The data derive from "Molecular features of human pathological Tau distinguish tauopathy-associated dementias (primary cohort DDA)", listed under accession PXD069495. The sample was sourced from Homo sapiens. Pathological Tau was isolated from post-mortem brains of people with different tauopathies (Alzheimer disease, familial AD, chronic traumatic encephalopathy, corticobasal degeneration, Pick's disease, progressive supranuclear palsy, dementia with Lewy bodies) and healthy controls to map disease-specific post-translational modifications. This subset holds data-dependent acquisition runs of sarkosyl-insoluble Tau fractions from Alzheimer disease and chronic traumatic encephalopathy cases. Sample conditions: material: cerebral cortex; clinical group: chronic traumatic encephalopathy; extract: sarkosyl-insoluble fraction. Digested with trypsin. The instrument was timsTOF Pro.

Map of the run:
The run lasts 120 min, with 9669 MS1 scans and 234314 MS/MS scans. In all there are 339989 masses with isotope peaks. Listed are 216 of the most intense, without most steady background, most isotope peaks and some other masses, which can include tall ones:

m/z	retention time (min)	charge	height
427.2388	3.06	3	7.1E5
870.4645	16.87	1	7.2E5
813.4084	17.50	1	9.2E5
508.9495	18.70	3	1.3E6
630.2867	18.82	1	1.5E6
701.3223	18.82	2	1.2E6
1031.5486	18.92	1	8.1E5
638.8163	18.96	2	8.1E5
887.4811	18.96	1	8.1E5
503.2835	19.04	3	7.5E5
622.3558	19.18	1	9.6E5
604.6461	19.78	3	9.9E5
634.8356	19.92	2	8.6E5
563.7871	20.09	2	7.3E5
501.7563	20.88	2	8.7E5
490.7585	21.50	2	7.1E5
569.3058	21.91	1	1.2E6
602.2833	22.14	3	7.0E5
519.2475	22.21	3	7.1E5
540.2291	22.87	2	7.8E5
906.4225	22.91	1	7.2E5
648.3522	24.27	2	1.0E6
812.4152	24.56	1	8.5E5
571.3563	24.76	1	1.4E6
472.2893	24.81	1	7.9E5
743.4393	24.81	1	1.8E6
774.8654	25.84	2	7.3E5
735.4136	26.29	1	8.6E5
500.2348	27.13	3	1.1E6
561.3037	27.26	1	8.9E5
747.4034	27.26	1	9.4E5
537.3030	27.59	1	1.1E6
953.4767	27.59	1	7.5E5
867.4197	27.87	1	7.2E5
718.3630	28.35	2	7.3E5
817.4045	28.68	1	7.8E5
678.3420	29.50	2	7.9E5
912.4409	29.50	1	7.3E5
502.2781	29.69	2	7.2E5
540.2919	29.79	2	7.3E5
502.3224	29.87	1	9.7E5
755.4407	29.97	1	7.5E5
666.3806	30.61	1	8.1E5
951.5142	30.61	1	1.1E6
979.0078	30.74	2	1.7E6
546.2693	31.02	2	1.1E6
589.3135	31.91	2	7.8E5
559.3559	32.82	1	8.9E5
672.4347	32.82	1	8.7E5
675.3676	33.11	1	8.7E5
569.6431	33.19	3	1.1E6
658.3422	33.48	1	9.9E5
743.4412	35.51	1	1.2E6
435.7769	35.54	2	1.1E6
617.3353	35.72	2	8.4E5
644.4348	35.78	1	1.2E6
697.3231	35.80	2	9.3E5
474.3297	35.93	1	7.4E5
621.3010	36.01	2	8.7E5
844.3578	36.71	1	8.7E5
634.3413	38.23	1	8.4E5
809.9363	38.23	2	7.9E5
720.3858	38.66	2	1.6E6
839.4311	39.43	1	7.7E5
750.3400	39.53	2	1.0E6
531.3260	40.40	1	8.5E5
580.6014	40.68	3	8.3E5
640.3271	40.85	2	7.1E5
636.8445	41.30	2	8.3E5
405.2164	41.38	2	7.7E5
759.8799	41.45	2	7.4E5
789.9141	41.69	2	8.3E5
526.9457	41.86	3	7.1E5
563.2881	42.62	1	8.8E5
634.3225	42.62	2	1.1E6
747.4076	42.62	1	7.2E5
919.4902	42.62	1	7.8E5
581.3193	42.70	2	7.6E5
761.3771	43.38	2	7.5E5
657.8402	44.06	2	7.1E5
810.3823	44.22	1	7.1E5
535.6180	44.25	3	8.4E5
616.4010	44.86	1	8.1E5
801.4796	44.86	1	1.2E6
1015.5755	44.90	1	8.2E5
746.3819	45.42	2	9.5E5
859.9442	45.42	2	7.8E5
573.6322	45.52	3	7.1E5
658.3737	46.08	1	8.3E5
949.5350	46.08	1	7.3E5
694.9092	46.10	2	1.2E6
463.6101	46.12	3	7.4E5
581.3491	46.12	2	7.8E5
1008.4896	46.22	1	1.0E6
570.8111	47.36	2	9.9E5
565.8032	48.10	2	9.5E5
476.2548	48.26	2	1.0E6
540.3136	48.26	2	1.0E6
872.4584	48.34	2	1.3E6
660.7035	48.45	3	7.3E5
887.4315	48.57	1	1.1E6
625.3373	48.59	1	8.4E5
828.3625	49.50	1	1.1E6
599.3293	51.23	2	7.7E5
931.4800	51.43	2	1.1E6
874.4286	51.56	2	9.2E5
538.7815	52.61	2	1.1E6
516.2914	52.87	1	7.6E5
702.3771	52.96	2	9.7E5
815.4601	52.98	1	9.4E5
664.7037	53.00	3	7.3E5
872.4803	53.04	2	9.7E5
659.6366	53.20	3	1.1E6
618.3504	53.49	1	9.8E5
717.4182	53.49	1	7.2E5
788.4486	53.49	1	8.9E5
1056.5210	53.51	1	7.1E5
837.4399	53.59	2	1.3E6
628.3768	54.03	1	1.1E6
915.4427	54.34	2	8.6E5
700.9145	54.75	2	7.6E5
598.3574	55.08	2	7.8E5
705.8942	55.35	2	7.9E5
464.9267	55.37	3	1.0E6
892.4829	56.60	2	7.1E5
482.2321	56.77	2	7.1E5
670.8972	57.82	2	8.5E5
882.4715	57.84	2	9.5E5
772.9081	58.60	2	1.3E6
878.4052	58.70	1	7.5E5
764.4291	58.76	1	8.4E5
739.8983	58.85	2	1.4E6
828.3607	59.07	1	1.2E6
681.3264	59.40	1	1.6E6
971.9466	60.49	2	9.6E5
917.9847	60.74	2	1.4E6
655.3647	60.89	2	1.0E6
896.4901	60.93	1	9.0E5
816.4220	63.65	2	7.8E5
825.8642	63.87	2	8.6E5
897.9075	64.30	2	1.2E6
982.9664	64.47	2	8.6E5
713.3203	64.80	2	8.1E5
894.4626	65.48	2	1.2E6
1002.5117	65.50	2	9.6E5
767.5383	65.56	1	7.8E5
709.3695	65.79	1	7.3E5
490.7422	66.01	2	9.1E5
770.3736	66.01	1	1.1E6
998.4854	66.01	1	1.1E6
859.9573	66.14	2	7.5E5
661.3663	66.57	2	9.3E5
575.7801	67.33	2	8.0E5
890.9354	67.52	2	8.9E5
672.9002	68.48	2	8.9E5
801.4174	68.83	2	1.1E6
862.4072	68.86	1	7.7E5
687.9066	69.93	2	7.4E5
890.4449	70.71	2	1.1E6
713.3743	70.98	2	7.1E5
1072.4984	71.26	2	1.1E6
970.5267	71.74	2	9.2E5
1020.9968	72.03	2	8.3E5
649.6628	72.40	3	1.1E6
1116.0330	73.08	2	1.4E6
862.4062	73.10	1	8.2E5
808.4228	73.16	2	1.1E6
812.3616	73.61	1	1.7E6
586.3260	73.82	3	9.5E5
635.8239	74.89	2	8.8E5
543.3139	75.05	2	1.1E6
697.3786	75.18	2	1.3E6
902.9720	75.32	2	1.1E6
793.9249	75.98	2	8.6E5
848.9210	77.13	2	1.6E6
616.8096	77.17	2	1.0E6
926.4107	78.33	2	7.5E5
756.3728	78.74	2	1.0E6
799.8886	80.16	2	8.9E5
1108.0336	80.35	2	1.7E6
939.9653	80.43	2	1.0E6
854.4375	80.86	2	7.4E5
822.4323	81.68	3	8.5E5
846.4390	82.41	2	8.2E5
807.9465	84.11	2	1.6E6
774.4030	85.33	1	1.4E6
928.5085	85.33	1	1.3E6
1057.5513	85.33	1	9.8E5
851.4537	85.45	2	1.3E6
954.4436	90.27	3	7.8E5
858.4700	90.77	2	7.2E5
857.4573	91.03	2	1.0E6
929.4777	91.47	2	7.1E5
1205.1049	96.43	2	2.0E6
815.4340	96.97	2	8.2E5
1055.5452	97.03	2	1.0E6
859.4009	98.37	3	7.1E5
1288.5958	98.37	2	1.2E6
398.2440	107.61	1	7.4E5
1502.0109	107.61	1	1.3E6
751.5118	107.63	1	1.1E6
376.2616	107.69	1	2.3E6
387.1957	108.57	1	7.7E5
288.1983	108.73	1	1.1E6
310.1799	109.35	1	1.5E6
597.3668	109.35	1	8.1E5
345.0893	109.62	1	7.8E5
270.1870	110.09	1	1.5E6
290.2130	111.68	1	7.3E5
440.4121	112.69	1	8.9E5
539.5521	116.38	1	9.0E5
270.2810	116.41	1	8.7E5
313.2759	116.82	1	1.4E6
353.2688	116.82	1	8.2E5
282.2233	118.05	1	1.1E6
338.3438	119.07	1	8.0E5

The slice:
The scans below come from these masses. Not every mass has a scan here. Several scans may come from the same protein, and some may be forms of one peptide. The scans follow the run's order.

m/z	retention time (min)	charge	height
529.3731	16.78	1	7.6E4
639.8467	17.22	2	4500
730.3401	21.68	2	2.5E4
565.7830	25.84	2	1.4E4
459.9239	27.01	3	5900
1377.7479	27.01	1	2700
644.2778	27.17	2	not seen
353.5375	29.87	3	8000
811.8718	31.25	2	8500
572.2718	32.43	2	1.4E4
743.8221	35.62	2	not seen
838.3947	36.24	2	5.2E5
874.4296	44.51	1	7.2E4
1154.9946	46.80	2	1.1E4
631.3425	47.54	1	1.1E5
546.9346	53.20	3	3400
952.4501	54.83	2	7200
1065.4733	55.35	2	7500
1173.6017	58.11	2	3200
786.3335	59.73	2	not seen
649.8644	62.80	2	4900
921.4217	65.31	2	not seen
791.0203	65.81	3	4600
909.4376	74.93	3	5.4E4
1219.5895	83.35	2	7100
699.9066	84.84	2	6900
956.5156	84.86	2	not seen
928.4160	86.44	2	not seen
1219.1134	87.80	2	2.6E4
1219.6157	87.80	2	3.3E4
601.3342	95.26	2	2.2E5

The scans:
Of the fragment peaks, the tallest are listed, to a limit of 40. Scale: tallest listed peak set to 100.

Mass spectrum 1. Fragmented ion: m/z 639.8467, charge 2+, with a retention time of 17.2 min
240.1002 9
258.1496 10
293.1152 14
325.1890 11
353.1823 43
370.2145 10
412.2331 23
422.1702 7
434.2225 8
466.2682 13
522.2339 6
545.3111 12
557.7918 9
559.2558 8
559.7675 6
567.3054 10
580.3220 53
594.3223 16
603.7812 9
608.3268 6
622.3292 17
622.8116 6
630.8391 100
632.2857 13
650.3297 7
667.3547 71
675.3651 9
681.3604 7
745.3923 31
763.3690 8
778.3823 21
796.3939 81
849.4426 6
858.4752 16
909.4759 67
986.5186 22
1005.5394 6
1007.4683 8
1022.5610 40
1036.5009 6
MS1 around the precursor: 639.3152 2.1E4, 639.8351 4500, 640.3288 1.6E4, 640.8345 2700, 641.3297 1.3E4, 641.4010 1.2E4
Assignment: QQLLESPAHQK
Probability correct: 99%
Not ruled out: none
Fragment matches:
| m/z | ion |
|---|---|
| 240.1002 | b2-NH3 |
| 258.1496 | y2-NH3 |
| 353.1823 | b3-NH3 |
| 370.2145 | b3 |
| 412.2331 | y3 |
| 466.2682 | b4-NH3 |
| 557.7918 | b10-H2O²⁺ |
| 567.3054 | y10-NH3²⁺ |
| 580.3220 | y5 |
| 594.3223 | b5-H2O |
| 630.8391 | parent-H2O²⁺ |
| 650.3297 | y6-NH3 |
| 667.3547 | y6 |
| 681.3604 | b6-H2O |
| 778.3823 | y7-H2O |
| 796.3939 | y7 |
| 849.4426 | b8-H2O |
| 909.4759 | y8 |
| 986.5186 | b9-H2O |
| 1005.5394 | y9-NH3 |
| 1022.5610 | y9 |

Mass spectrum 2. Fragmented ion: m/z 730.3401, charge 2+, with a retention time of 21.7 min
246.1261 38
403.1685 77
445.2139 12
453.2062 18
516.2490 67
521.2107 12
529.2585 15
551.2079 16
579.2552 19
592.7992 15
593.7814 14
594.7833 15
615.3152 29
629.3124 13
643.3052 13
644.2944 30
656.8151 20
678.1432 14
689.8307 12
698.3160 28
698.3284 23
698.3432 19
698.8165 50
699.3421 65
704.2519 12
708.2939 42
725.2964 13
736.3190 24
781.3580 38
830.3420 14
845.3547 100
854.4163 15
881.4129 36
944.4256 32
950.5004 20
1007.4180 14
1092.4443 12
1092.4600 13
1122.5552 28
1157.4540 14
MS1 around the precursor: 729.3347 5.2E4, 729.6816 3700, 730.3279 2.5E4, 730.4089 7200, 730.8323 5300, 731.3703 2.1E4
Assignment: C[Propionamide]VELVHEEM[Oxidation]QR
Probability correct: 99%
Not ruled out: none
Fragment matches:
| m/z | ion |
|---|---|
| 246.1261 | a2 |
| 403.1685 | b3 |
| 516.2490 | b4 |
| 529.2585 | y8²⁺ |
| 579.2552 | y4 |
| 593.7814 | y9²⁺ |
| 615.3152 | b5 |
| 643.3052 | y10²⁺ |
| 708.2939 | y5 |
| 781.3580 | y6-CH4SO |
| 845.3547 | y6 |
| 881.4129 | b7 |
| 944.4256 | y7 |
| 1122.5552 | y9-CH4SO |

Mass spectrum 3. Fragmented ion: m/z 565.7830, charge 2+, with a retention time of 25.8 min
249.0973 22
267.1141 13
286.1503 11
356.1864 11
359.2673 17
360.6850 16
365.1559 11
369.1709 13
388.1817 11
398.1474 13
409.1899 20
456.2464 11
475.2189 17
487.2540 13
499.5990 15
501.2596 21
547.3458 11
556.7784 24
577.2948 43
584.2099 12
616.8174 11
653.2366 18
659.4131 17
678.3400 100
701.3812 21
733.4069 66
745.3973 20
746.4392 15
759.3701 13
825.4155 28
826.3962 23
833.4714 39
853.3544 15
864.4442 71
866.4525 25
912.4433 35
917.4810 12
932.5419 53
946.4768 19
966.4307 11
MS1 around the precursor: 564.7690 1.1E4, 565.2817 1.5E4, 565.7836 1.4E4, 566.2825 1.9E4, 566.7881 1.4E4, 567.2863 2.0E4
Assignment: EHMGESLSLK
Probability correct: 90%
Not ruled out: none
Fragment matches:
| m/z | ion |
|---|---|
| 249.0973 | b2-H2O |
| 267.1141 | b2 |
| 398.1474 | b3 |
| 501.2596 | y9²⁺ |
| 547.3458 | y5 |
| 556.7784 | parent-H2O²⁺ |
| 584.2099 | b5 |
| 653.2366 | b6-H2O |
| 733.4069 | y7 |
| 853.3544 | b8-H2O |
| 864.4442 | y8 |
| 966.4307 | b9-H2O |

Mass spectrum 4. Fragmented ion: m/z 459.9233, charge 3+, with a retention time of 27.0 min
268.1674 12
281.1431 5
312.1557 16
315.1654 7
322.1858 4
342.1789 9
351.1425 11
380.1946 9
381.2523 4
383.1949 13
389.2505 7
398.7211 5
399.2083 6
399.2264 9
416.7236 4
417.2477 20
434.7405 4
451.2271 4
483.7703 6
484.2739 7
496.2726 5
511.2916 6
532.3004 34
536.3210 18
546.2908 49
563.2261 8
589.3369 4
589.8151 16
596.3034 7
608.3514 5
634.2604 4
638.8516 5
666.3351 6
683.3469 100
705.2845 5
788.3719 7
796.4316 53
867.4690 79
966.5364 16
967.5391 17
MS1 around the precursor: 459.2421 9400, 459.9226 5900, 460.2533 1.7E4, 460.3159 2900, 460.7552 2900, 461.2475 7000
Assignment: AKDPVALHELER
Probability correct: 99%
Not ruled out: none
Fragment matches:
| m/z | ion |
|---|---|
| 268.1674 | int(PVA) |
| 312.1557 | int(DPV) |
| 315.1654 | b3 |
| 322.1858 | int(ALH) |
| 342.1789 | y5²⁺ |
| 380.1946 | int(LHE) |
| 381.2523 | int(PVAL) |
| 383.1949 | int(DPVA) |
| 398.7211 | y6²⁺ |
| 417.2477 | y3 |
| 483.7703 | y8²⁺ |
| 511.2916 | b5 |
| 532.3004 | y9²⁺ |
| 546.2908 | y4 |
| 589.8151 | y10²⁺ |
| 683.3469 | y5 |
| 796.4316 | y6 |
| 867.4690 | y7 |
| 966.5364 | y8 |
| 967.5391 | y8+i |

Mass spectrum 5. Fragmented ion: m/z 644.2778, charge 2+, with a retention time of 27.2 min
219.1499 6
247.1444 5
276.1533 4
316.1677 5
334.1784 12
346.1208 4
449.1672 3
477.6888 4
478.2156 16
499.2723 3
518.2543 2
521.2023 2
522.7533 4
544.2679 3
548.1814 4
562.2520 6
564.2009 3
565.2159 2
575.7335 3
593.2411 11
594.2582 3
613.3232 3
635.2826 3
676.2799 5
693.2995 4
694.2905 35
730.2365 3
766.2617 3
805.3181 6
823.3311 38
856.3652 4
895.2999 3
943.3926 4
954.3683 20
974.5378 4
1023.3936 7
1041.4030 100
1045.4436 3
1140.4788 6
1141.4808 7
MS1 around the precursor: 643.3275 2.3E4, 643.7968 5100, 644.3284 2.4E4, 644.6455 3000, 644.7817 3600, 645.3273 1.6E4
Assignment: FVSMETDSDEK
Probability correct: 99%
Not ruled out: none
Fragment matches:
| m/z | ion |
|---|---|
| 219.1499 | a2 |
| 247.1444 | b2 |
| 276.1533 | y2 |
| 316.1677 | b3-H2O |
| 334.1784 | b3 |
| 449.1672 | int(SMET) |
| 477.6888 | y8²⁺ |
| 478.2156 | y4 |
| 521.2023 | y9²⁺ |
| 593.2411 | y5 |
| 594.2582 | b5 |
| 676.2799 | y6-H2O |
| 694.2905 | y6 |
| 805.3181 | y7-H2O |
| 823.3311 | y7 |
| 954.3683 | y8 |
| 1023.3936 | y9-H2O |
| 1041.4030 | y9 |
| 1140.4788 | y10 |
| 1141.4808 | y10+i |

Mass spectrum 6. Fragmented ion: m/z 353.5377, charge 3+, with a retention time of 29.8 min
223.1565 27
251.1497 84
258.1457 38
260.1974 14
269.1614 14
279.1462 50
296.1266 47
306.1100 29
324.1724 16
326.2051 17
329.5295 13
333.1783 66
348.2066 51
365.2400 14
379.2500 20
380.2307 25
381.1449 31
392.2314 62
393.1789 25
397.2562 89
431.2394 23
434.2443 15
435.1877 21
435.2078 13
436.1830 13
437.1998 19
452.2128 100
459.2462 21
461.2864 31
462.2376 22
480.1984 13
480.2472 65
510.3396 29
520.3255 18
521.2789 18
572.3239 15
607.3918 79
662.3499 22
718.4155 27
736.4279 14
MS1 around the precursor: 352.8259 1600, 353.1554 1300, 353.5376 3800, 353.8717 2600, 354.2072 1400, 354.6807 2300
Assignment: GVS[Dehydrated]PEPIHLK
Probability correct: 70%
Not ruled out: GVSPE[Dehydrated]PIHLK [15%]
Fragment matches under the best match:
| m/z | ion |
|---|---|
| 260.1974 | y2 |
| 380.2307 | y3-NH3 |
| 393.1789 | int(S[Dehydrated]PEP) |
| 397.2562 | y3 |
| 452.2128 | b5 |
| 461.2864 | int(PIHL) |
| 510.3396 | y4 |
| 607.3918 | y5 |
| 662.3499 | b7 |
| 736.4279 | y6 |

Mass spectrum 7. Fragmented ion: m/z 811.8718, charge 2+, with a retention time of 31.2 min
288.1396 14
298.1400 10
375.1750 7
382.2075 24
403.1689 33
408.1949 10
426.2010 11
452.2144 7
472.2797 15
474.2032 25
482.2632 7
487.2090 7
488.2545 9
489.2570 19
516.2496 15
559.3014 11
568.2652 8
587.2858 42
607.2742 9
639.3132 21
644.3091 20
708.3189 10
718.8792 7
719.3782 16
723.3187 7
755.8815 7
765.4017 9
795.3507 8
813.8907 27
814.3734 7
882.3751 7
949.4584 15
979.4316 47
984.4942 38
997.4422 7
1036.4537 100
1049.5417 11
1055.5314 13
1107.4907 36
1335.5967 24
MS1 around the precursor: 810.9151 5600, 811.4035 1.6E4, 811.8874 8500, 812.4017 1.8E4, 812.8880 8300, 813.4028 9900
Assignment: LC[Propionamide]DLAGPSSTESESR
Probability correct: 99%
Not ruled out: none
Fragment matches:
| m/z | ion |
|---|---|
| 288.1396 | b2 |
| 375.1750 | a3 |
| 403.1689 | b3 |
| 474.2032 | int(C[Propionamide]DLA) |
| 488.2545 | a4 |
| 516.2496 | b4 |
| 587.2858 | b5 |
| 607.2742 | y5 |
| 644.3091 | b6 |
| 708.3189 | y6 |
| 795.3507 | y7 |
| 882.3751 | y8 |
| 979.4316 | y9 |
| 1036.4537 | y10 |
| 1107.4907 | y11 |
| 1335.5967 | y13 |

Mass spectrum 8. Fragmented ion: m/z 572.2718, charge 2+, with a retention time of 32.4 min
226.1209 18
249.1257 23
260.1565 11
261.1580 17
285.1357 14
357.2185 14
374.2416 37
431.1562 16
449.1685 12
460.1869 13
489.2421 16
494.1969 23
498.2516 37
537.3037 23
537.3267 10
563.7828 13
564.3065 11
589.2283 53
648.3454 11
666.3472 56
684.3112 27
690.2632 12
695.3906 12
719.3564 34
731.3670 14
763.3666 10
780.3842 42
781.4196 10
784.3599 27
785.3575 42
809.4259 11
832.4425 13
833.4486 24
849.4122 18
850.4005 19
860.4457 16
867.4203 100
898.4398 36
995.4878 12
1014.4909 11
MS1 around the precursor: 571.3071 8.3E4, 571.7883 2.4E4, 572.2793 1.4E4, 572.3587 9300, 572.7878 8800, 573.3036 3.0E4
Assignment: EFSNEYLNK
Probability correct: 99%
Not ruled out: none
Fragment matches:
| m/z | ion |
|---|---|
| 249.1257 | a2 |
| 261.1580 | y2 |
| 357.2185 | y3-NH3 |
| 374.2416 | y3 |
| 460.1869 | b4-H2O |
| 537.3037 | y4 |
| 589.2283 | b5-H2O |
| 648.3454 | y5-H2O |
| 666.3472 | y5 |
| 763.3666 | y6-NH3 |
| 780.3842 | y6 |
| 849.4122 | y7-H2O |
| 850.4005 | y7-NH3 |
| 867.4203 | y7 |
| 1014.4909 | y8 |

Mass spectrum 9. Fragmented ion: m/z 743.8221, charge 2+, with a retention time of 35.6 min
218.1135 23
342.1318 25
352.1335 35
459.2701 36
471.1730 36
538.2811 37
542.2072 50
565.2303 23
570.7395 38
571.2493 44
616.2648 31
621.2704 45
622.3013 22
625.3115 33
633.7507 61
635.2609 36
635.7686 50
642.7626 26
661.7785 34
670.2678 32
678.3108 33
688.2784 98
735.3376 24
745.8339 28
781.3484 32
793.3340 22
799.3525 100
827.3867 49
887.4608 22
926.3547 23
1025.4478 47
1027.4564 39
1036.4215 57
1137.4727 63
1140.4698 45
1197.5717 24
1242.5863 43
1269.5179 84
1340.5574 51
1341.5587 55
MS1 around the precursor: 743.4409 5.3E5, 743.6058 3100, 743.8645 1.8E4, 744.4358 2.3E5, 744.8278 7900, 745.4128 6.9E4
Assignment: LTWHSC[Propionamide]PEDEAQ
Probability correct: 99%
Not ruled out: none
Fragment matches:
| m/z | ion |
|---|---|
| 218.1135 | y2 |
| 342.1318 | int(PED) |
| 471.1730 | int(PEDE) |
| 538.2811 | b4 |
| 542.2072 | int(PEDEA) |
| 570.7395 | b9²⁺ |
| 625.3115 | b5 |
| 635.2609 | b10²⁺ |
| 635.7686 | b10²⁺+i |
| 661.7785 | b11-H2O²⁺ |
| 670.2678 | y6-H2O |
| 688.2784 | y6 |
| 781.3484 | b6-H2O |
| 799.3525 | b6 |
| 1025.4478 | b8 |
| 1140.4698 | b9 |
| 1269.5179 | b10 |
| 1340.5574 | b11 |
| 1341.5587 | b11+i |

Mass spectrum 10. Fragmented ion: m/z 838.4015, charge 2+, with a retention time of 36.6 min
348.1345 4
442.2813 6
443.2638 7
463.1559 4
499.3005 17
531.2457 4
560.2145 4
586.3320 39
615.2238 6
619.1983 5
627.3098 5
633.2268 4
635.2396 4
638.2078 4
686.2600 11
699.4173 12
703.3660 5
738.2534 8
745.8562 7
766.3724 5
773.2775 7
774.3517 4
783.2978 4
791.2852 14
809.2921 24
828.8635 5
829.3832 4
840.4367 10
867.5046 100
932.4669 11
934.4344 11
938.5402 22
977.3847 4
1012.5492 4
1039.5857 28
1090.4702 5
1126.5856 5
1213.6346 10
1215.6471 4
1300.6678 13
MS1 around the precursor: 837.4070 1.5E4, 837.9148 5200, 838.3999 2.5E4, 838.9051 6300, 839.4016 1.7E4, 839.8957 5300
Assignment: GSGC[Propionamide]SC[Propionamide]TAPALSGPVAR
Probability correct: 99%
Not ruled out: none
Fragment matches:
| m/z | ion |
|---|---|
| 442.2813 | y4 |
| 463.1559 | b5 |
| 499.3005 | y5 |
| 586.3320 | y6 |
| 619.1983 | b6-H2O |
| 699.4173 | y7 |
| 738.2534 | b7 |
| 766.3724 | y15²⁺ |
| 791.2852 | b8-H2O |
| 809.2921 | b8 |
| 829.3832 | parent-H2O²⁺ |
| 867.5046 | y9 |
| 938.5402 | y10 |
| 977.3847 | b10 |
| 1039.5857 | y11 |
| 1090.4702 | b11 |
| 1213.6346 | y12 |
| 1300.6678 | y13 |

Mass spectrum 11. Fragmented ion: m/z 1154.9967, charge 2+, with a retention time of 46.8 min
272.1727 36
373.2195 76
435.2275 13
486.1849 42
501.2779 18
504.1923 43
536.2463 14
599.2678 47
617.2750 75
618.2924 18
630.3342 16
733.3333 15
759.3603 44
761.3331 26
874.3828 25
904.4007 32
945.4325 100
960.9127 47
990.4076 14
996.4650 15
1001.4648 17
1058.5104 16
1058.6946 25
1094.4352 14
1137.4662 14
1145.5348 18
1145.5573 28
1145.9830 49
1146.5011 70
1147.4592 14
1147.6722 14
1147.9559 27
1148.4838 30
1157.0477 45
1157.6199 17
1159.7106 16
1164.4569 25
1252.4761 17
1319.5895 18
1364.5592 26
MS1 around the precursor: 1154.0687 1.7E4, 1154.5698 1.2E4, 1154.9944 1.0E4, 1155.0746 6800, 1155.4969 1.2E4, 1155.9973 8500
Assignment: SDVSDIGSDNC[Propionamide]SLADEEQTPR
Probability correct: 99%
Not ruled out: none
Fragment matches:
| m/z | ion |
|---|---|
| 272.1727 | y2 |
| 373.2195 | y3 |
| 486.1849 | b5-H2O |
| 501.2779 | y4 |
| 504.1923 | b5 |
| 599.2678 | b6-H2O |
| 617.2750 | b6 |
| 733.3333 | a8 |
| 759.3603 | y6 |
| 761.3331 | b8 |
| 874.3828 | y7 |
| 945.4325 | y8 |
| 960.9127 | y17²⁺ |
| 990.4076 | b10 |
| 1058.5104 | y9 |
| 1145.5348 | y10 |
| 1145.9830 | parent-H2O²⁺ |
| 1146.5011 | parent-NH3²⁺ |
| 1164.4569 | b11 |
| 1319.5895 | y11 |
| 1364.5592 | b13 |

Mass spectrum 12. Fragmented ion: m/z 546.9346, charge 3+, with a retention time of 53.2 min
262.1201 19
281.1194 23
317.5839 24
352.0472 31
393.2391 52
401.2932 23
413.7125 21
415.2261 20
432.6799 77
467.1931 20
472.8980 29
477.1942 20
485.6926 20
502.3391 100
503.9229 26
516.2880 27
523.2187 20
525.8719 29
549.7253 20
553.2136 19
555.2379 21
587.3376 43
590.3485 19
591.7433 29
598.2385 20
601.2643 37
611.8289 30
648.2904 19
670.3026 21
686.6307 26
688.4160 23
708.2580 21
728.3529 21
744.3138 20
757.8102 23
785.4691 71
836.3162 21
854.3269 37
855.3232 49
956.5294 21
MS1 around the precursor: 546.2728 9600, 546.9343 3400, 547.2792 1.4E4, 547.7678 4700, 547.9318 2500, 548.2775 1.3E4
Assignment: SPNSHDSEPWTLLR
Probability correct: 90%
Not ruled out: none
Fragment matches:
| m/z | ion |
|---|---|
| 262.1201 | b5²⁺ |
| 281.1194 | b3-H2O |
| 393.2391 | y6²⁺ |
| 401.2932 | y3 |
| 467.1931 | b9-H2O²⁺ |
| 502.3391 | y4 |
| 523.2187 | b5 |
| 688.4160 | y5 |
| 708.2580 | b7-NH3 |
| 785.4691 | y6 |
| 836.3162 | b8-H2O |
| 854.3269 | b8 |

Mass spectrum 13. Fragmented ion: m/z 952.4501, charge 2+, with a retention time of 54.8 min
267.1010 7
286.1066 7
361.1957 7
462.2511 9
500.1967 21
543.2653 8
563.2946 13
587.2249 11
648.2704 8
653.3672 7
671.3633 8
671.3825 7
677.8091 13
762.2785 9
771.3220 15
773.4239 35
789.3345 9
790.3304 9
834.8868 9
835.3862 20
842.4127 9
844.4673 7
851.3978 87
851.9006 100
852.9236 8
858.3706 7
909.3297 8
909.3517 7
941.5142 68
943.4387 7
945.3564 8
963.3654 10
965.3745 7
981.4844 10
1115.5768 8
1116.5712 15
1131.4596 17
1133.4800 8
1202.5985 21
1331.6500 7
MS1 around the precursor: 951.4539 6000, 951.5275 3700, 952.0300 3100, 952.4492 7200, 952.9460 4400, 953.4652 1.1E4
Assignment: TTPDASESC[Propionamide]PAPLTTWR
Probability correct: 99%
Not ruled out: none
Fragment matches:
| m/z | ion |
|---|---|
| 361.1957 | y2 |
| 462.2511 | y3 |
| 500.1967 | int(PDASE) |
| 563.2946 | y4 |
| 771.3220 | b8-H2O |
| 773.4239 | y6 |
| 789.3345 | b8 |
| 844.4673 | y7 |
| 851.3978 | y15²⁺ |
| 851.9006 | y15²⁺+i |
| 941.5142 | y8 |
| 943.4387 | parent-H2O²⁺ |
| 945.3564 | b9-H2O |
| 963.3654 | b9 |
| 1115.5768 | y9 |
| 1131.4596 | b11 |
| 1202.5985 | y10 |
| 1331.6500 | y11 |

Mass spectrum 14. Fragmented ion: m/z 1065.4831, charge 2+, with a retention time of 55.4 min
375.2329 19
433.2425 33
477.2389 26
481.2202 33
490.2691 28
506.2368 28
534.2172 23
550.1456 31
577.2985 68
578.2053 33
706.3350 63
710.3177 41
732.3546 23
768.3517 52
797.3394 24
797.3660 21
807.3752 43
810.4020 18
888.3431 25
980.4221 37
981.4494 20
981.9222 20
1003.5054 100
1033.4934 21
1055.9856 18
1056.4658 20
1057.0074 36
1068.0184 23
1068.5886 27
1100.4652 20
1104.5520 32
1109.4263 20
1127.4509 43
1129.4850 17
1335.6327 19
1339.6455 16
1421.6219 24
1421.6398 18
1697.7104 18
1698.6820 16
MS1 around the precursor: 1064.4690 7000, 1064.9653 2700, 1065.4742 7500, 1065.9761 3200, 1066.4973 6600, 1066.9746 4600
Assignment: GIYVM[Oxidation]ESDDTPVTESDLSR
Probability correct: 99%
Not ruled out: none
Fragment matches:
| m/z | ion |
|---|---|
| 375.2329 | y3 |
| 433.2425 | b4 |
| 490.2691 | y4 |
| 577.2985 | y5 |
| 706.3350 | y6 |
| 732.3546 | b7-CH4SO |
| 807.3752 | y7 |
| 980.4221 | y17²⁺ |
| 1003.5054 | y9 |
| 1056.4658 | parent-H2O²⁺ |
| 1104.5520 | y10 |
| 1109.4263 | b10-H2O |
| 1127.4509 | b10 |
| 1421.6398 | y13 |
| 1697.7104 | y15 |

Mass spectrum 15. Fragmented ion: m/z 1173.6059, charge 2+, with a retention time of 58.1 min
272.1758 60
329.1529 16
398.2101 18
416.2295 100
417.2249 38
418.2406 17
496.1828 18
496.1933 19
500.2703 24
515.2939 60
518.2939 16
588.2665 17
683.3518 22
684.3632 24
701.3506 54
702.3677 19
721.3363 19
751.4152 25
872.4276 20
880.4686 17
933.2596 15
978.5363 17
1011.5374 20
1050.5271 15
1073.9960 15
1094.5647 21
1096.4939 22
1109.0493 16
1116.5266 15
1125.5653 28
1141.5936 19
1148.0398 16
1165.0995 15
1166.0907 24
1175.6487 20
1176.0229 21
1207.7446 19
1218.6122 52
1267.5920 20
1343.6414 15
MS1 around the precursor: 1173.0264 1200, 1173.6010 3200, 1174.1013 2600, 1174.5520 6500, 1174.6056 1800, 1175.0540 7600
Assignment: DSLASNIVNLTPQNQPHPTATK
Probability correct: 60%
Not ruled out: none
Fragment matches:
| m/z | ion |
|---|---|
| 500.2703 | y5-NH3 |
| 588.2665 | b6 |
| 701.3506 | b7 |
| 751.4152 | y7 |
| 1165.0995 | parent-NH3²⁺ |
| 1218.6122 | y11 |

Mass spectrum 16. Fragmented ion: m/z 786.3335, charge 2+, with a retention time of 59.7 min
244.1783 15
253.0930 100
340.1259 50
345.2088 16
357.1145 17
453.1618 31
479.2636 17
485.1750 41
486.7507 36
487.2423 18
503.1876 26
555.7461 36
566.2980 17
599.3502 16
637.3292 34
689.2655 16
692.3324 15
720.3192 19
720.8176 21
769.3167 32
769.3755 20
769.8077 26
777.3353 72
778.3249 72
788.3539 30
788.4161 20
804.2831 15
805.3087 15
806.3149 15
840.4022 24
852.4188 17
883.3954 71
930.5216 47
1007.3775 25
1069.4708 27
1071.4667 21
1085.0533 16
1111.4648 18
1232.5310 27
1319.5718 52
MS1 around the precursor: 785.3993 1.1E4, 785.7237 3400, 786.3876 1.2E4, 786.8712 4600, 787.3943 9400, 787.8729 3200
Assignment: DHSYWDMASANFK
Probability correct: 99%
Not ruled out: none
Fragment matches:
| m/z | ion |
|---|---|
| 253.0930 | b2 |
| 340.1259 | b3 |
| 479.2636 | y4 |
| 485.1750 | b4-H2O |
| 503.1876 | b4 |
| 566.2980 | y5 |
| 637.3292 | y6 |
| 689.2655 | b5 |
| 777.3353 | parent-H2O²⁺ |
| 804.2831 | b6 |
| 883.3954 | y8 |
| 1069.4708 | y9 |
| 1232.5310 | y10 |
| 1319.5718 | y11 |

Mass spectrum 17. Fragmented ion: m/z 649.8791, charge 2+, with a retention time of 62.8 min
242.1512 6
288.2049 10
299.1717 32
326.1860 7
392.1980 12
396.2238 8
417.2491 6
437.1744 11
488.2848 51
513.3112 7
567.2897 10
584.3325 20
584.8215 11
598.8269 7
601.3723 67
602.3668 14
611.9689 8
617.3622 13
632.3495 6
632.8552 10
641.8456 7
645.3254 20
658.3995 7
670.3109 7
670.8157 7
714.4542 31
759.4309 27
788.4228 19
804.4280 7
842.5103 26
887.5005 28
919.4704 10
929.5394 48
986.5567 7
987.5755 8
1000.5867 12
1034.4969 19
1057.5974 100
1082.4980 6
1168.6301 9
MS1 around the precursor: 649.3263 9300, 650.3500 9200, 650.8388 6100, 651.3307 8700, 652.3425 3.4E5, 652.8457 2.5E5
Assignment: LQGASQIIAEIR
Probability correct: 99%
Not ruled out: none
Fragment matches:
| m/z | ion |
|---|---|
| 242.1512 | b2 |
| 288.2049 | y2 |
| 299.1717 | b3 |
| 417.2491 | y3 |
| 488.2848 | y4 |
| 567.2897 | b6-H2O |
| 584.3325 | y5-NH3 |
| 584.8215 | y11-NH3²⁺ |
| 601.3723 | y5 |
| 714.4542 | y6 |
| 842.5103 | y7 |
| 929.5394 | y8 |
| 1000.5867 | y9 |
| 1057.5974 | y10 |
| 1168.6301 | y11-NH3 |

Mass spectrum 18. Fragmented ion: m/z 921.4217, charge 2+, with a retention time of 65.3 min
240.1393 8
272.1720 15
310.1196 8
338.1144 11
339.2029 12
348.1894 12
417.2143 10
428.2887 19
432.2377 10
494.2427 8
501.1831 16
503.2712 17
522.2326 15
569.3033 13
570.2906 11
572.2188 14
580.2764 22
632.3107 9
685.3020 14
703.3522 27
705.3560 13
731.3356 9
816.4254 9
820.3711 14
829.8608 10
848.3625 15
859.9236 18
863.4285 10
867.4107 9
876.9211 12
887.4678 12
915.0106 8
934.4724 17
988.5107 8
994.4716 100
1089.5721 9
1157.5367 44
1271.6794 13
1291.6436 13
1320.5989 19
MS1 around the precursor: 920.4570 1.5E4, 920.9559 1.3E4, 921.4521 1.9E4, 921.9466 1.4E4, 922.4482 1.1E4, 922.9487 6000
Assignment: ALYC[Propionamide]YYPDTEEIYK
Probability correct: 90%
Not ruled out: none
Fragment matches:
| m/z | ion |
|---|---|
| 348.1894 | b3 |
| 494.2427 | a4 |
| 501.1831 | int(YC[Propionamide]Y) |
| 522.2326 | b4 |
| 572.2188 | int(PDTEE) |
| 685.3020 | b5 |
| 820.3711 | a6 |
| 848.3625 | b6 |
| 994.4716 | y8 |
| 1157.5367 | y9 |
| 1320.5989 | y10 |

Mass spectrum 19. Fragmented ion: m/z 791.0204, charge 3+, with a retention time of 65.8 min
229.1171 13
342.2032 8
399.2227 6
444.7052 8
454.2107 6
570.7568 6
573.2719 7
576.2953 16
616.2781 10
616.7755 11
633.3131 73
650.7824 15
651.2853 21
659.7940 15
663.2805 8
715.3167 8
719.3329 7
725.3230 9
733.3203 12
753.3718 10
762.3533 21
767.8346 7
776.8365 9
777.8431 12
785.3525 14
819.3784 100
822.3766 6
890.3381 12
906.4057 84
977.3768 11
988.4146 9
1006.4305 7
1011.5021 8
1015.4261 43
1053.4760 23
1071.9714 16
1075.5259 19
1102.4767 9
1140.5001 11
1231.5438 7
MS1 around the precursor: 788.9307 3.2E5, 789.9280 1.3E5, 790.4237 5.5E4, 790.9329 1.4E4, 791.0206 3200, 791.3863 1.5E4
Assignment: DLLGC[Propionamide]FHSGTESFSGEGC[Propionamide]QVR
Probability correct: 99%
Not ruled out: none
Fragment matches:
| m/z | ion |
|---|---|
| 229.1171 | b2 |
| 342.2032 | b3 |
| 399.2227 | b4 |
| 444.7052 | y8-H2O²⁺ |
| 570.7568 | y10²⁺ |
| 573.2719 | b5 |
| 576.2953 | y4 |
| 616.2781 | b11²⁺ |
| 616.7755 | b11²⁺+i |
| 633.3131 | y5 |
| 650.7824 | b12-H2O²⁺ |
| 651.2853 | b12-H2O²⁺+i |
| 659.7940 | b12²⁺ |
| 733.3203 | b13²⁺ |
| 762.3533 | y6 |
| 767.8346 | b14-H2O²⁺ |
| 776.8365 | b14²⁺ |
| 785.3525 | parent-NH3³⁺ |
| 819.3784 | y7 |
| 906.4057 | y8 |
| 1006.4305 | y18-H2O²⁺ |
| 1015.4261 | y18²⁺ |
| 1053.4760 | y9 |
| 1071.9714 | y19²⁺ |
| 1102.4767 | b10 |
| 1140.5001 | y10 |
| 1231.5438 | b11 |

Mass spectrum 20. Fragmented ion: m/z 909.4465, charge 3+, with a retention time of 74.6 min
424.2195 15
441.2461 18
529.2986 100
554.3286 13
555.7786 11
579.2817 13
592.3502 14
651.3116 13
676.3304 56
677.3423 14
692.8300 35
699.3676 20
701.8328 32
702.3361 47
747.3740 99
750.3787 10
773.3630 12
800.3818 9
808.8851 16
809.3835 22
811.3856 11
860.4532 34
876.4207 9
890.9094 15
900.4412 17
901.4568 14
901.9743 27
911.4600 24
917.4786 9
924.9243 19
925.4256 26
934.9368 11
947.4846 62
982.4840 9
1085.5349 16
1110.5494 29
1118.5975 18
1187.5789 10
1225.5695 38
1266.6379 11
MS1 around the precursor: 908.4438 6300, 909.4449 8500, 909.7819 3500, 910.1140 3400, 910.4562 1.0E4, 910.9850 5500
Assignment: ASQSQLFHSVTDTVDYSLAM[Oxidation]PGEVK
Probability correct: 90%
Not ruled out: none
Fragment matches:
| m/z | ion |
|---|---|
| 529.2986 | y5 |
| 555.7786 | y10²⁺ |
| 651.3116 | b12²⁺ |
| 676.3304 | y6 |
| 692.8300 | b13-H2O²⁺ |
| 701.8328 | b13²⁺ |
| 702.3361 | b13²⁺+i |
| 747.3740 | y7 |
| 808.8851 | b15²⁺ |
| 809.3835 | b15²⁺+i |
| 860.4532 | y8 |
| 924.9243 | b17-H2O²⁺ |
| 925.4256 | b17-NH3²⁺ |
| 947.4846 | y9 |
| 1085.5349 | b10 |
| 1110.5494 | y10 |
| 1225.5695 | y11 |

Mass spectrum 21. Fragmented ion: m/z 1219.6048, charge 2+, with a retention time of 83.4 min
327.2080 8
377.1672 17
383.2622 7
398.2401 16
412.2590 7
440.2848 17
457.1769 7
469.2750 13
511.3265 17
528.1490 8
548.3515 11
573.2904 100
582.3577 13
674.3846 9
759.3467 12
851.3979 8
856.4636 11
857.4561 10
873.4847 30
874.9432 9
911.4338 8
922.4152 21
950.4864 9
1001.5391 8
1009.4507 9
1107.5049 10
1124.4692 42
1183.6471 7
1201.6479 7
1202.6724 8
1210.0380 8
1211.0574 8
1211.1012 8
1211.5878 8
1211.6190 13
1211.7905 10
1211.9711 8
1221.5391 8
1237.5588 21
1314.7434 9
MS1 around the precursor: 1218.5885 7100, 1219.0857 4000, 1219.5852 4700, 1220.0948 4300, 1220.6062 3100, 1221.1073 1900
Assignment: INVLAAQYQSLLN[Deamidated]SYGEPVDDK
Probability correct: 99%
Not ruled out: none
Fragment matches:
| m/z | ion |
|---|---|
| 327.2080 | b3 |
| 377.1672 | y3 |
| 398.2401 | int(NVLA) |
| 440.2848 | b4 |
| 511.3265 | b5 |
| 573.2904 | y5 |
| 582.3577 | b6 |
| 759.3467 | y7 |
| 856.4636 | b8-NH3 |
| 873.4847 | b8 |
| 922.4152 | y8 |
| 1001.5391 | b9 |
| 1009.4507 | y9 |
| 1124.4692 | y10 |
| 1183.6471 | b11-H2O |
| 1201.6479 | b11 |
| 1211.1012 | parent-NH3²⁺ |
| 1237.5588 | y11 |
| 1314.7434 | b12 |

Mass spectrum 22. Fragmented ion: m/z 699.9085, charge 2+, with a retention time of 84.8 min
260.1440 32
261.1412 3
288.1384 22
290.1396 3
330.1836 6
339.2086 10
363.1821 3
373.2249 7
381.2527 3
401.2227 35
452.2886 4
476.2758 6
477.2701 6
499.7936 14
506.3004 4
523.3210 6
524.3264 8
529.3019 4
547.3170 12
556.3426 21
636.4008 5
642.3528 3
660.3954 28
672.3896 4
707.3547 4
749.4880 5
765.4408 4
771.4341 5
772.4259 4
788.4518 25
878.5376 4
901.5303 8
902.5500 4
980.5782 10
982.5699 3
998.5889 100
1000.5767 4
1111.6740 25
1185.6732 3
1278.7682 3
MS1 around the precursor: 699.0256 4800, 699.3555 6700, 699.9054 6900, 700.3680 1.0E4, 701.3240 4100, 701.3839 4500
Assignment: C[Propionamide]LLPLQLALESK
Probability correct: 99%
Not ruled out: none
Fragment matches:
| m/z | ion |
|---|---|
| 260.1440 | a2 |
| 288.1384 | b2 |
| 363.1821 | y3 |
| 373.2249 | a3 |
| 401.2227 | b3 |
| 452.2886 | int(LPLQ) |
| 476.2758 | y4 |
| 499.7936 | y9²⁺ |
| 523.3210 | int(PLQLA) |
| 529.3019 | y5-H2O |
| 547.3170 | y5 |
| 556.3426 | y10²⁺ |
| 660.3954 | y6 |
| 771.4341 | y7-NH3 |
| 788.4518 | y7 |
| 901.5303 | y8 |
| 980.5782 | y9-H2O |
| 998.5889 | y9 |
| 1111.6740 | y10 |

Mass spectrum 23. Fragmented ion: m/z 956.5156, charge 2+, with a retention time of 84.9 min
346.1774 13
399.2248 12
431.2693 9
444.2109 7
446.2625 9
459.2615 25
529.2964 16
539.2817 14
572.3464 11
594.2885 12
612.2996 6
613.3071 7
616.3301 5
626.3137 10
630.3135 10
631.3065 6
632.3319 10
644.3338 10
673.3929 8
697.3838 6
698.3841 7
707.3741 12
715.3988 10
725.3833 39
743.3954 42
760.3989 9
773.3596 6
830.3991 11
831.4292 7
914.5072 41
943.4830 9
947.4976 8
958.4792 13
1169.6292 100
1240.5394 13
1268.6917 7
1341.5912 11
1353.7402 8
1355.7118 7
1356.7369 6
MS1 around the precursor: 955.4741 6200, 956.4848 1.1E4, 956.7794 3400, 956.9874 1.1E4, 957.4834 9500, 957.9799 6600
Assignment: LGLDGTSVPLGAAQWGELK
Probability correct: 90%
Not ruled out: none
Fragment matches:
| m/z | ion |
|---|---|
| 399.2248 | b4 |
| 446.2625 | y4 |
| 539.2817 | b6-H2O |
| 616.3301 | a7 |
| 626.3137 | b7-H2O |
| 632.3319 | y5 |
| 644.3338 | b7 |
| 715.3988 | a8 |
| 725.3833 | b8-H2O |
| 743.3954 | b8 |
| 760.3989 | y6 |
| 831.4292 | y7 |
| 947.4976 | parent-H2O²⁺ |
| 1169.6292 | y11 |
| 1268.6917 | y12 |
| 1355.7118 | y13 |

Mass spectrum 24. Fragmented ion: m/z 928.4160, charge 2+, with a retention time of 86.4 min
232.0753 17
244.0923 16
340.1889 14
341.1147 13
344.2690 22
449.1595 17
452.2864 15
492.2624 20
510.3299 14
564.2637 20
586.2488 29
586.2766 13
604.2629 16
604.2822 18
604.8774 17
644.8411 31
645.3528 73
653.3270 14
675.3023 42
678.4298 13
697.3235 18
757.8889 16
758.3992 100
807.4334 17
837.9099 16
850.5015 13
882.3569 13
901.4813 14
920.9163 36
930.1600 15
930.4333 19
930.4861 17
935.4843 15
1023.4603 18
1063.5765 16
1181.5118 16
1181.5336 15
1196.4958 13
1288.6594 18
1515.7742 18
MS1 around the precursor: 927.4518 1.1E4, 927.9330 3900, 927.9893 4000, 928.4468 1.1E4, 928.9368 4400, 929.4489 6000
Assignment: LDLM[Oxidation]DAGTDAMDVLM[Oxidation]GR
Probability correct: 80%
Not ruled out: LDLM[Oxidation]DAGTDAM[Oxidation]DVLMGR [10%]
Fragment matches under the best match:
| m/z | ion |
|---|---|
| 492.2624 | y4 |
| 586.2488 | b5-H2O |
| 604.2629 | b5 |
| 675.3023 | b6 |
| 1023.4603 | y9 |
| 1181.5336 | y11 |

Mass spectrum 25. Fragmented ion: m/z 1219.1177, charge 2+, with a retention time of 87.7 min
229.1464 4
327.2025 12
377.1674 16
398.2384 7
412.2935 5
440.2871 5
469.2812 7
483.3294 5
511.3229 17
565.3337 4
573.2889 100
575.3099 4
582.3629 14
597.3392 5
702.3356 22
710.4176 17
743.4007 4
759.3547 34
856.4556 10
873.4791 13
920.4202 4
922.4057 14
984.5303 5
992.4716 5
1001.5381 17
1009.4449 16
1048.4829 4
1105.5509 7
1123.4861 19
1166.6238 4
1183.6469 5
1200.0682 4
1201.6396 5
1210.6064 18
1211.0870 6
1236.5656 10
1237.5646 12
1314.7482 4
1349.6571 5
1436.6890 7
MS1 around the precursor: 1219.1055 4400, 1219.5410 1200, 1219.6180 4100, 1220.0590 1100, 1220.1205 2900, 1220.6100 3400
Compared with scan 21, the neutral mass is about 0.97 Da lighter. Recurring here: scan 21's b9, b11, b12, y3, y5, y7, y8 and y9. Moved by the same mass: that scan's y10 to 1123.4861, y11 to 1236.5656.
Assignment: INVLAAQYQSLLNSYGEPVDDK
Probability correct: 99%
Not ruled out: none
Fragment matches:
| m/z | ion |
|---|---|
| 327.2025 | b3 |
| 377.1674 | y3 |
| 398.2384 | int(NVLA) |
| 412.2935 | a4 |
| 440.2871 | b4 |
| 483.3294 | a5 |
| 511.3229 | b5 |
| 565.3337 | b6-NH3 |
| 573.2889 | y5 |
| 582.3629 | b6 |
| 702.3356 | y6 |
| 710.4176 | b7 |
| 759.3547 | y7 |
| 856.4556 | b8-NH3 |
| 873.4791 | b8 |
| 922.4057 | y8 |
| 984.5303 | b9-NH3 |
| 1001.5381 | b9 |
| 1009.4449 | y9 |
| 1105.5509 | y20²⁺ |
| 1123.4861 | y10 |
| 1183.6469 | b11-H2O |
| 1201.6396 | b11 |
| 1210.6064 | parent-NH3²⁺ |
| 1236.5656 | y11 |
| 1237.5646 | y11+i |
| 1314.7482 | b12 |
| 1349.6571 | y12 |
| 1436.6890 | y13 |

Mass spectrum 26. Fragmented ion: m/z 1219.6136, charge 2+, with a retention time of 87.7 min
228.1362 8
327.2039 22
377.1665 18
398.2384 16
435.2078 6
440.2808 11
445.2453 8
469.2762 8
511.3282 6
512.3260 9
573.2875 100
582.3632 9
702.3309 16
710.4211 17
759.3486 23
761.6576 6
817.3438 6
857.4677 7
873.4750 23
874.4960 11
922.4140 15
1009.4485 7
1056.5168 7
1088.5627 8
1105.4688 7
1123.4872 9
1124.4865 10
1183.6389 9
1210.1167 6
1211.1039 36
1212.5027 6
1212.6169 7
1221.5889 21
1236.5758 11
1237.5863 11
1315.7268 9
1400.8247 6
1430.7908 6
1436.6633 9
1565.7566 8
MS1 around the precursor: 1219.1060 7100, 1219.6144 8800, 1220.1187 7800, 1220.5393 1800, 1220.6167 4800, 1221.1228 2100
The same precursor as scan 21, but 4 min later. A modification may sit on another residue here, which would move the fragments between the two sites. Recurring here: that scan's b5, b6, b8, y3, y5, y7, y8 and y9.
Assignment: INVLAAQYQ[Deamidated]SLLNSYGEPVDDK
Probability correct: 65%
Not ruled out: INVLAAQYQSLLNSYGEPVDDK via the M+1 peak [25%]
Fragment matches under the best match:
| m/z | ion |
|---|---|
| 228.1362 | b2 |
| 327.2039 | b3 |
| 377.1665 | y3 |
| 398.2384 | int(NVLA) |
| 440.2808 | b4 |
| 511.3282 | b5 |
| 573.2875 | y5 |
| 582.3632 | b6 |
| 702.3309 | y6 |
| 710.4211 | b7 |
| 759.3486 | y7 |
| 873.4750 | b8 |
| 922.4140 | y8 |
| 1009.4485 | y9 |
| 1056.5168 | y19²⁺ |
| 1105.4688 | y10-H2O |
| 1123.4872 | y10 |
| 1124.4865 | y10+i |
| 1211.1039 | parent-NH3²⁺ |
| 1236.5758 | y11 |
| 1237.5863 | y11+i |
| 1315.7268 | b12 |
| 1565.7566 | y14 |

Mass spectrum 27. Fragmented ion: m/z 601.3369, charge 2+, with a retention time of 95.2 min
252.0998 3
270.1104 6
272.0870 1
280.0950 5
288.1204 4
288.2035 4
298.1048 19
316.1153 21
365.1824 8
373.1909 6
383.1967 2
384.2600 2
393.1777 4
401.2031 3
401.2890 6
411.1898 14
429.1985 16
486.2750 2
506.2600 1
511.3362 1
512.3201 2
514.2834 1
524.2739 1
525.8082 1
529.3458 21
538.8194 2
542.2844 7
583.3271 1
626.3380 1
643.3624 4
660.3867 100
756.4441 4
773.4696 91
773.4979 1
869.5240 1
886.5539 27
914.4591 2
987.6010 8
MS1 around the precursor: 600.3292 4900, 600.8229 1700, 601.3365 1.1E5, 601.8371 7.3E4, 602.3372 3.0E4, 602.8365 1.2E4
Assignment: TAQQIMQLLR
Probability correct: 99%
Not ruled out: none
Fragment matches:
| m/z | ion |
|---|---|
| 288.2035 | y2 |
| 373.1909 | int(QIM) |
| 384.2600 | y3-NH3 |
| 401.2890 | y3 |
| 486.2750 | int(IMQL) |
| 511.3362 | y4-H2O |
| 512.3201 | y4-NH3 |
| 529.3458 | y4 |
| 643.3624 | y5-NH3 |
| 660.3867 | y5 |
| 756.4441 | y6-NH3 |
| 773.4696 | y6 |

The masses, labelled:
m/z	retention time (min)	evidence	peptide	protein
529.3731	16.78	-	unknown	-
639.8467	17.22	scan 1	QQLLESPAHQK	CAMSAP1
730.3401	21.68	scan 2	C[Propionamide]VELVHEEM[Oxidation]QR	DNM1L
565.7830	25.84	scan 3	EHMGESLSLK	ARFGEF3
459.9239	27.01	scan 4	AKDPVALHELER	CAMSAP1
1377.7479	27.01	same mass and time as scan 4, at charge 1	AKDPVALHELER	CAMSAP1
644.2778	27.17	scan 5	FVSMETDSDEK	ARFGEF3
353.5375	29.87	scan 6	GVS[Dehydrated]PEPIHLK (site uncertain)	DNM1L
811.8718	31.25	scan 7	LC[Propionamide]DLAGPSSTESESR	ARFGEF3
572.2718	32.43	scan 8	EFSNEYLNK	CAMSAP1
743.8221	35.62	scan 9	LTWHSC[Propionamide]PEDEAQ	CBX3
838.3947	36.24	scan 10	GSGC[Propionamide]SC[Propionamide]TAPALSGPVAR	ARFGEF3
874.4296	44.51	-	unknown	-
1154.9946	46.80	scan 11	SDVSDIGSDNC[Propionamide]SLADEEQTPR	ARFGEF3
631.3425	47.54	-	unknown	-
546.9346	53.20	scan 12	SPNSHDSEPWTLLR	CAMSAP1
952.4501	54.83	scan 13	TTPDASESC[Propionamide]PAPLTTWR	CAMSAP1
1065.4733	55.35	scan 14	GIYVM[Oxidation]ESDDTPVTESDLSR	CAMSAP1
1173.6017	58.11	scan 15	DSLASNIVNLTPQNQPHPTATK (uncertain)	CAMSAP1, if the peptide is right
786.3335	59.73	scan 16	DHSYWDMASANFK	ARFGEF3
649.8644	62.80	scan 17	LQGASQIIAEIR	DNM1L
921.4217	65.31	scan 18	ALYC[Propionamide]YYPDTEEIYK	CAMSAP1
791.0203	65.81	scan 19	DLLGC[Propionamide]FHSGTESFSGEGC[Propionamide]QVR	ARFGEF3
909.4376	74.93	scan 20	ASQSQLFHSVTDTVDYSLAM[Oxidation]PGEVK	ARFGEF3
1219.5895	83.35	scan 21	INVLAAQYQSLLN[Deamidated]SYGEPVDDK	DNM1L
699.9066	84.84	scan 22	C[Propionamide]LLPLQLALESK	ARFGEF3
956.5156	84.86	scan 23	LGLDGTSVPLGAAQWGELK	SYT13
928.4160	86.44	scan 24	LDLM[Oxidation]DAGTDAMDVLM[Oxidation]GR (site uncertain)	DNM1L
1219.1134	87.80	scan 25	INVLAAQYQSLLNSYGEPVDDK	DNM1L
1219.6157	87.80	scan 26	INVLAAQYQ[Deamidated]SLLNSYGEPVDDK (uncertain)	DNM1L
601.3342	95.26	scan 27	TAQQIMQLLR	GOLGA2

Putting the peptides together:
- Scans 1, 4, 8, 12, 13, 14 and 18: 7 peptides of Calmodulin-regulated spectrin-associated protein 1 (CAMSAP1, Q5T5Y3). These scans cover residues 118-136, 212-222, 291-299, 722-735, 840-856, 987-998 and 1525-1538 of its 1602 residues. Scan 15 may belong here too.
- Scans 2, 6, 17, 21, 24, 25 and 26: 5 peptides of Dynamin-1-like protein (DNM1L, O00429). These scans cover residues 124-133, 217-233, 308-329, 431-441 and 720-731 of its 736 residues.
- Scans 3, 5, 7, 10, 11, 16, 19, 20 and 22: 9 peptides of Brefeldin A-inhibited guanine nucleotide-exchange protein 3 (ARFGEF3, Q5TH69). These scans cover residues 49-60, 81-91, 304-320, 376-390, 625-645, 1147-1171, 1518-1530, 1624-1644 and 1971-1980 of its 2177 residues.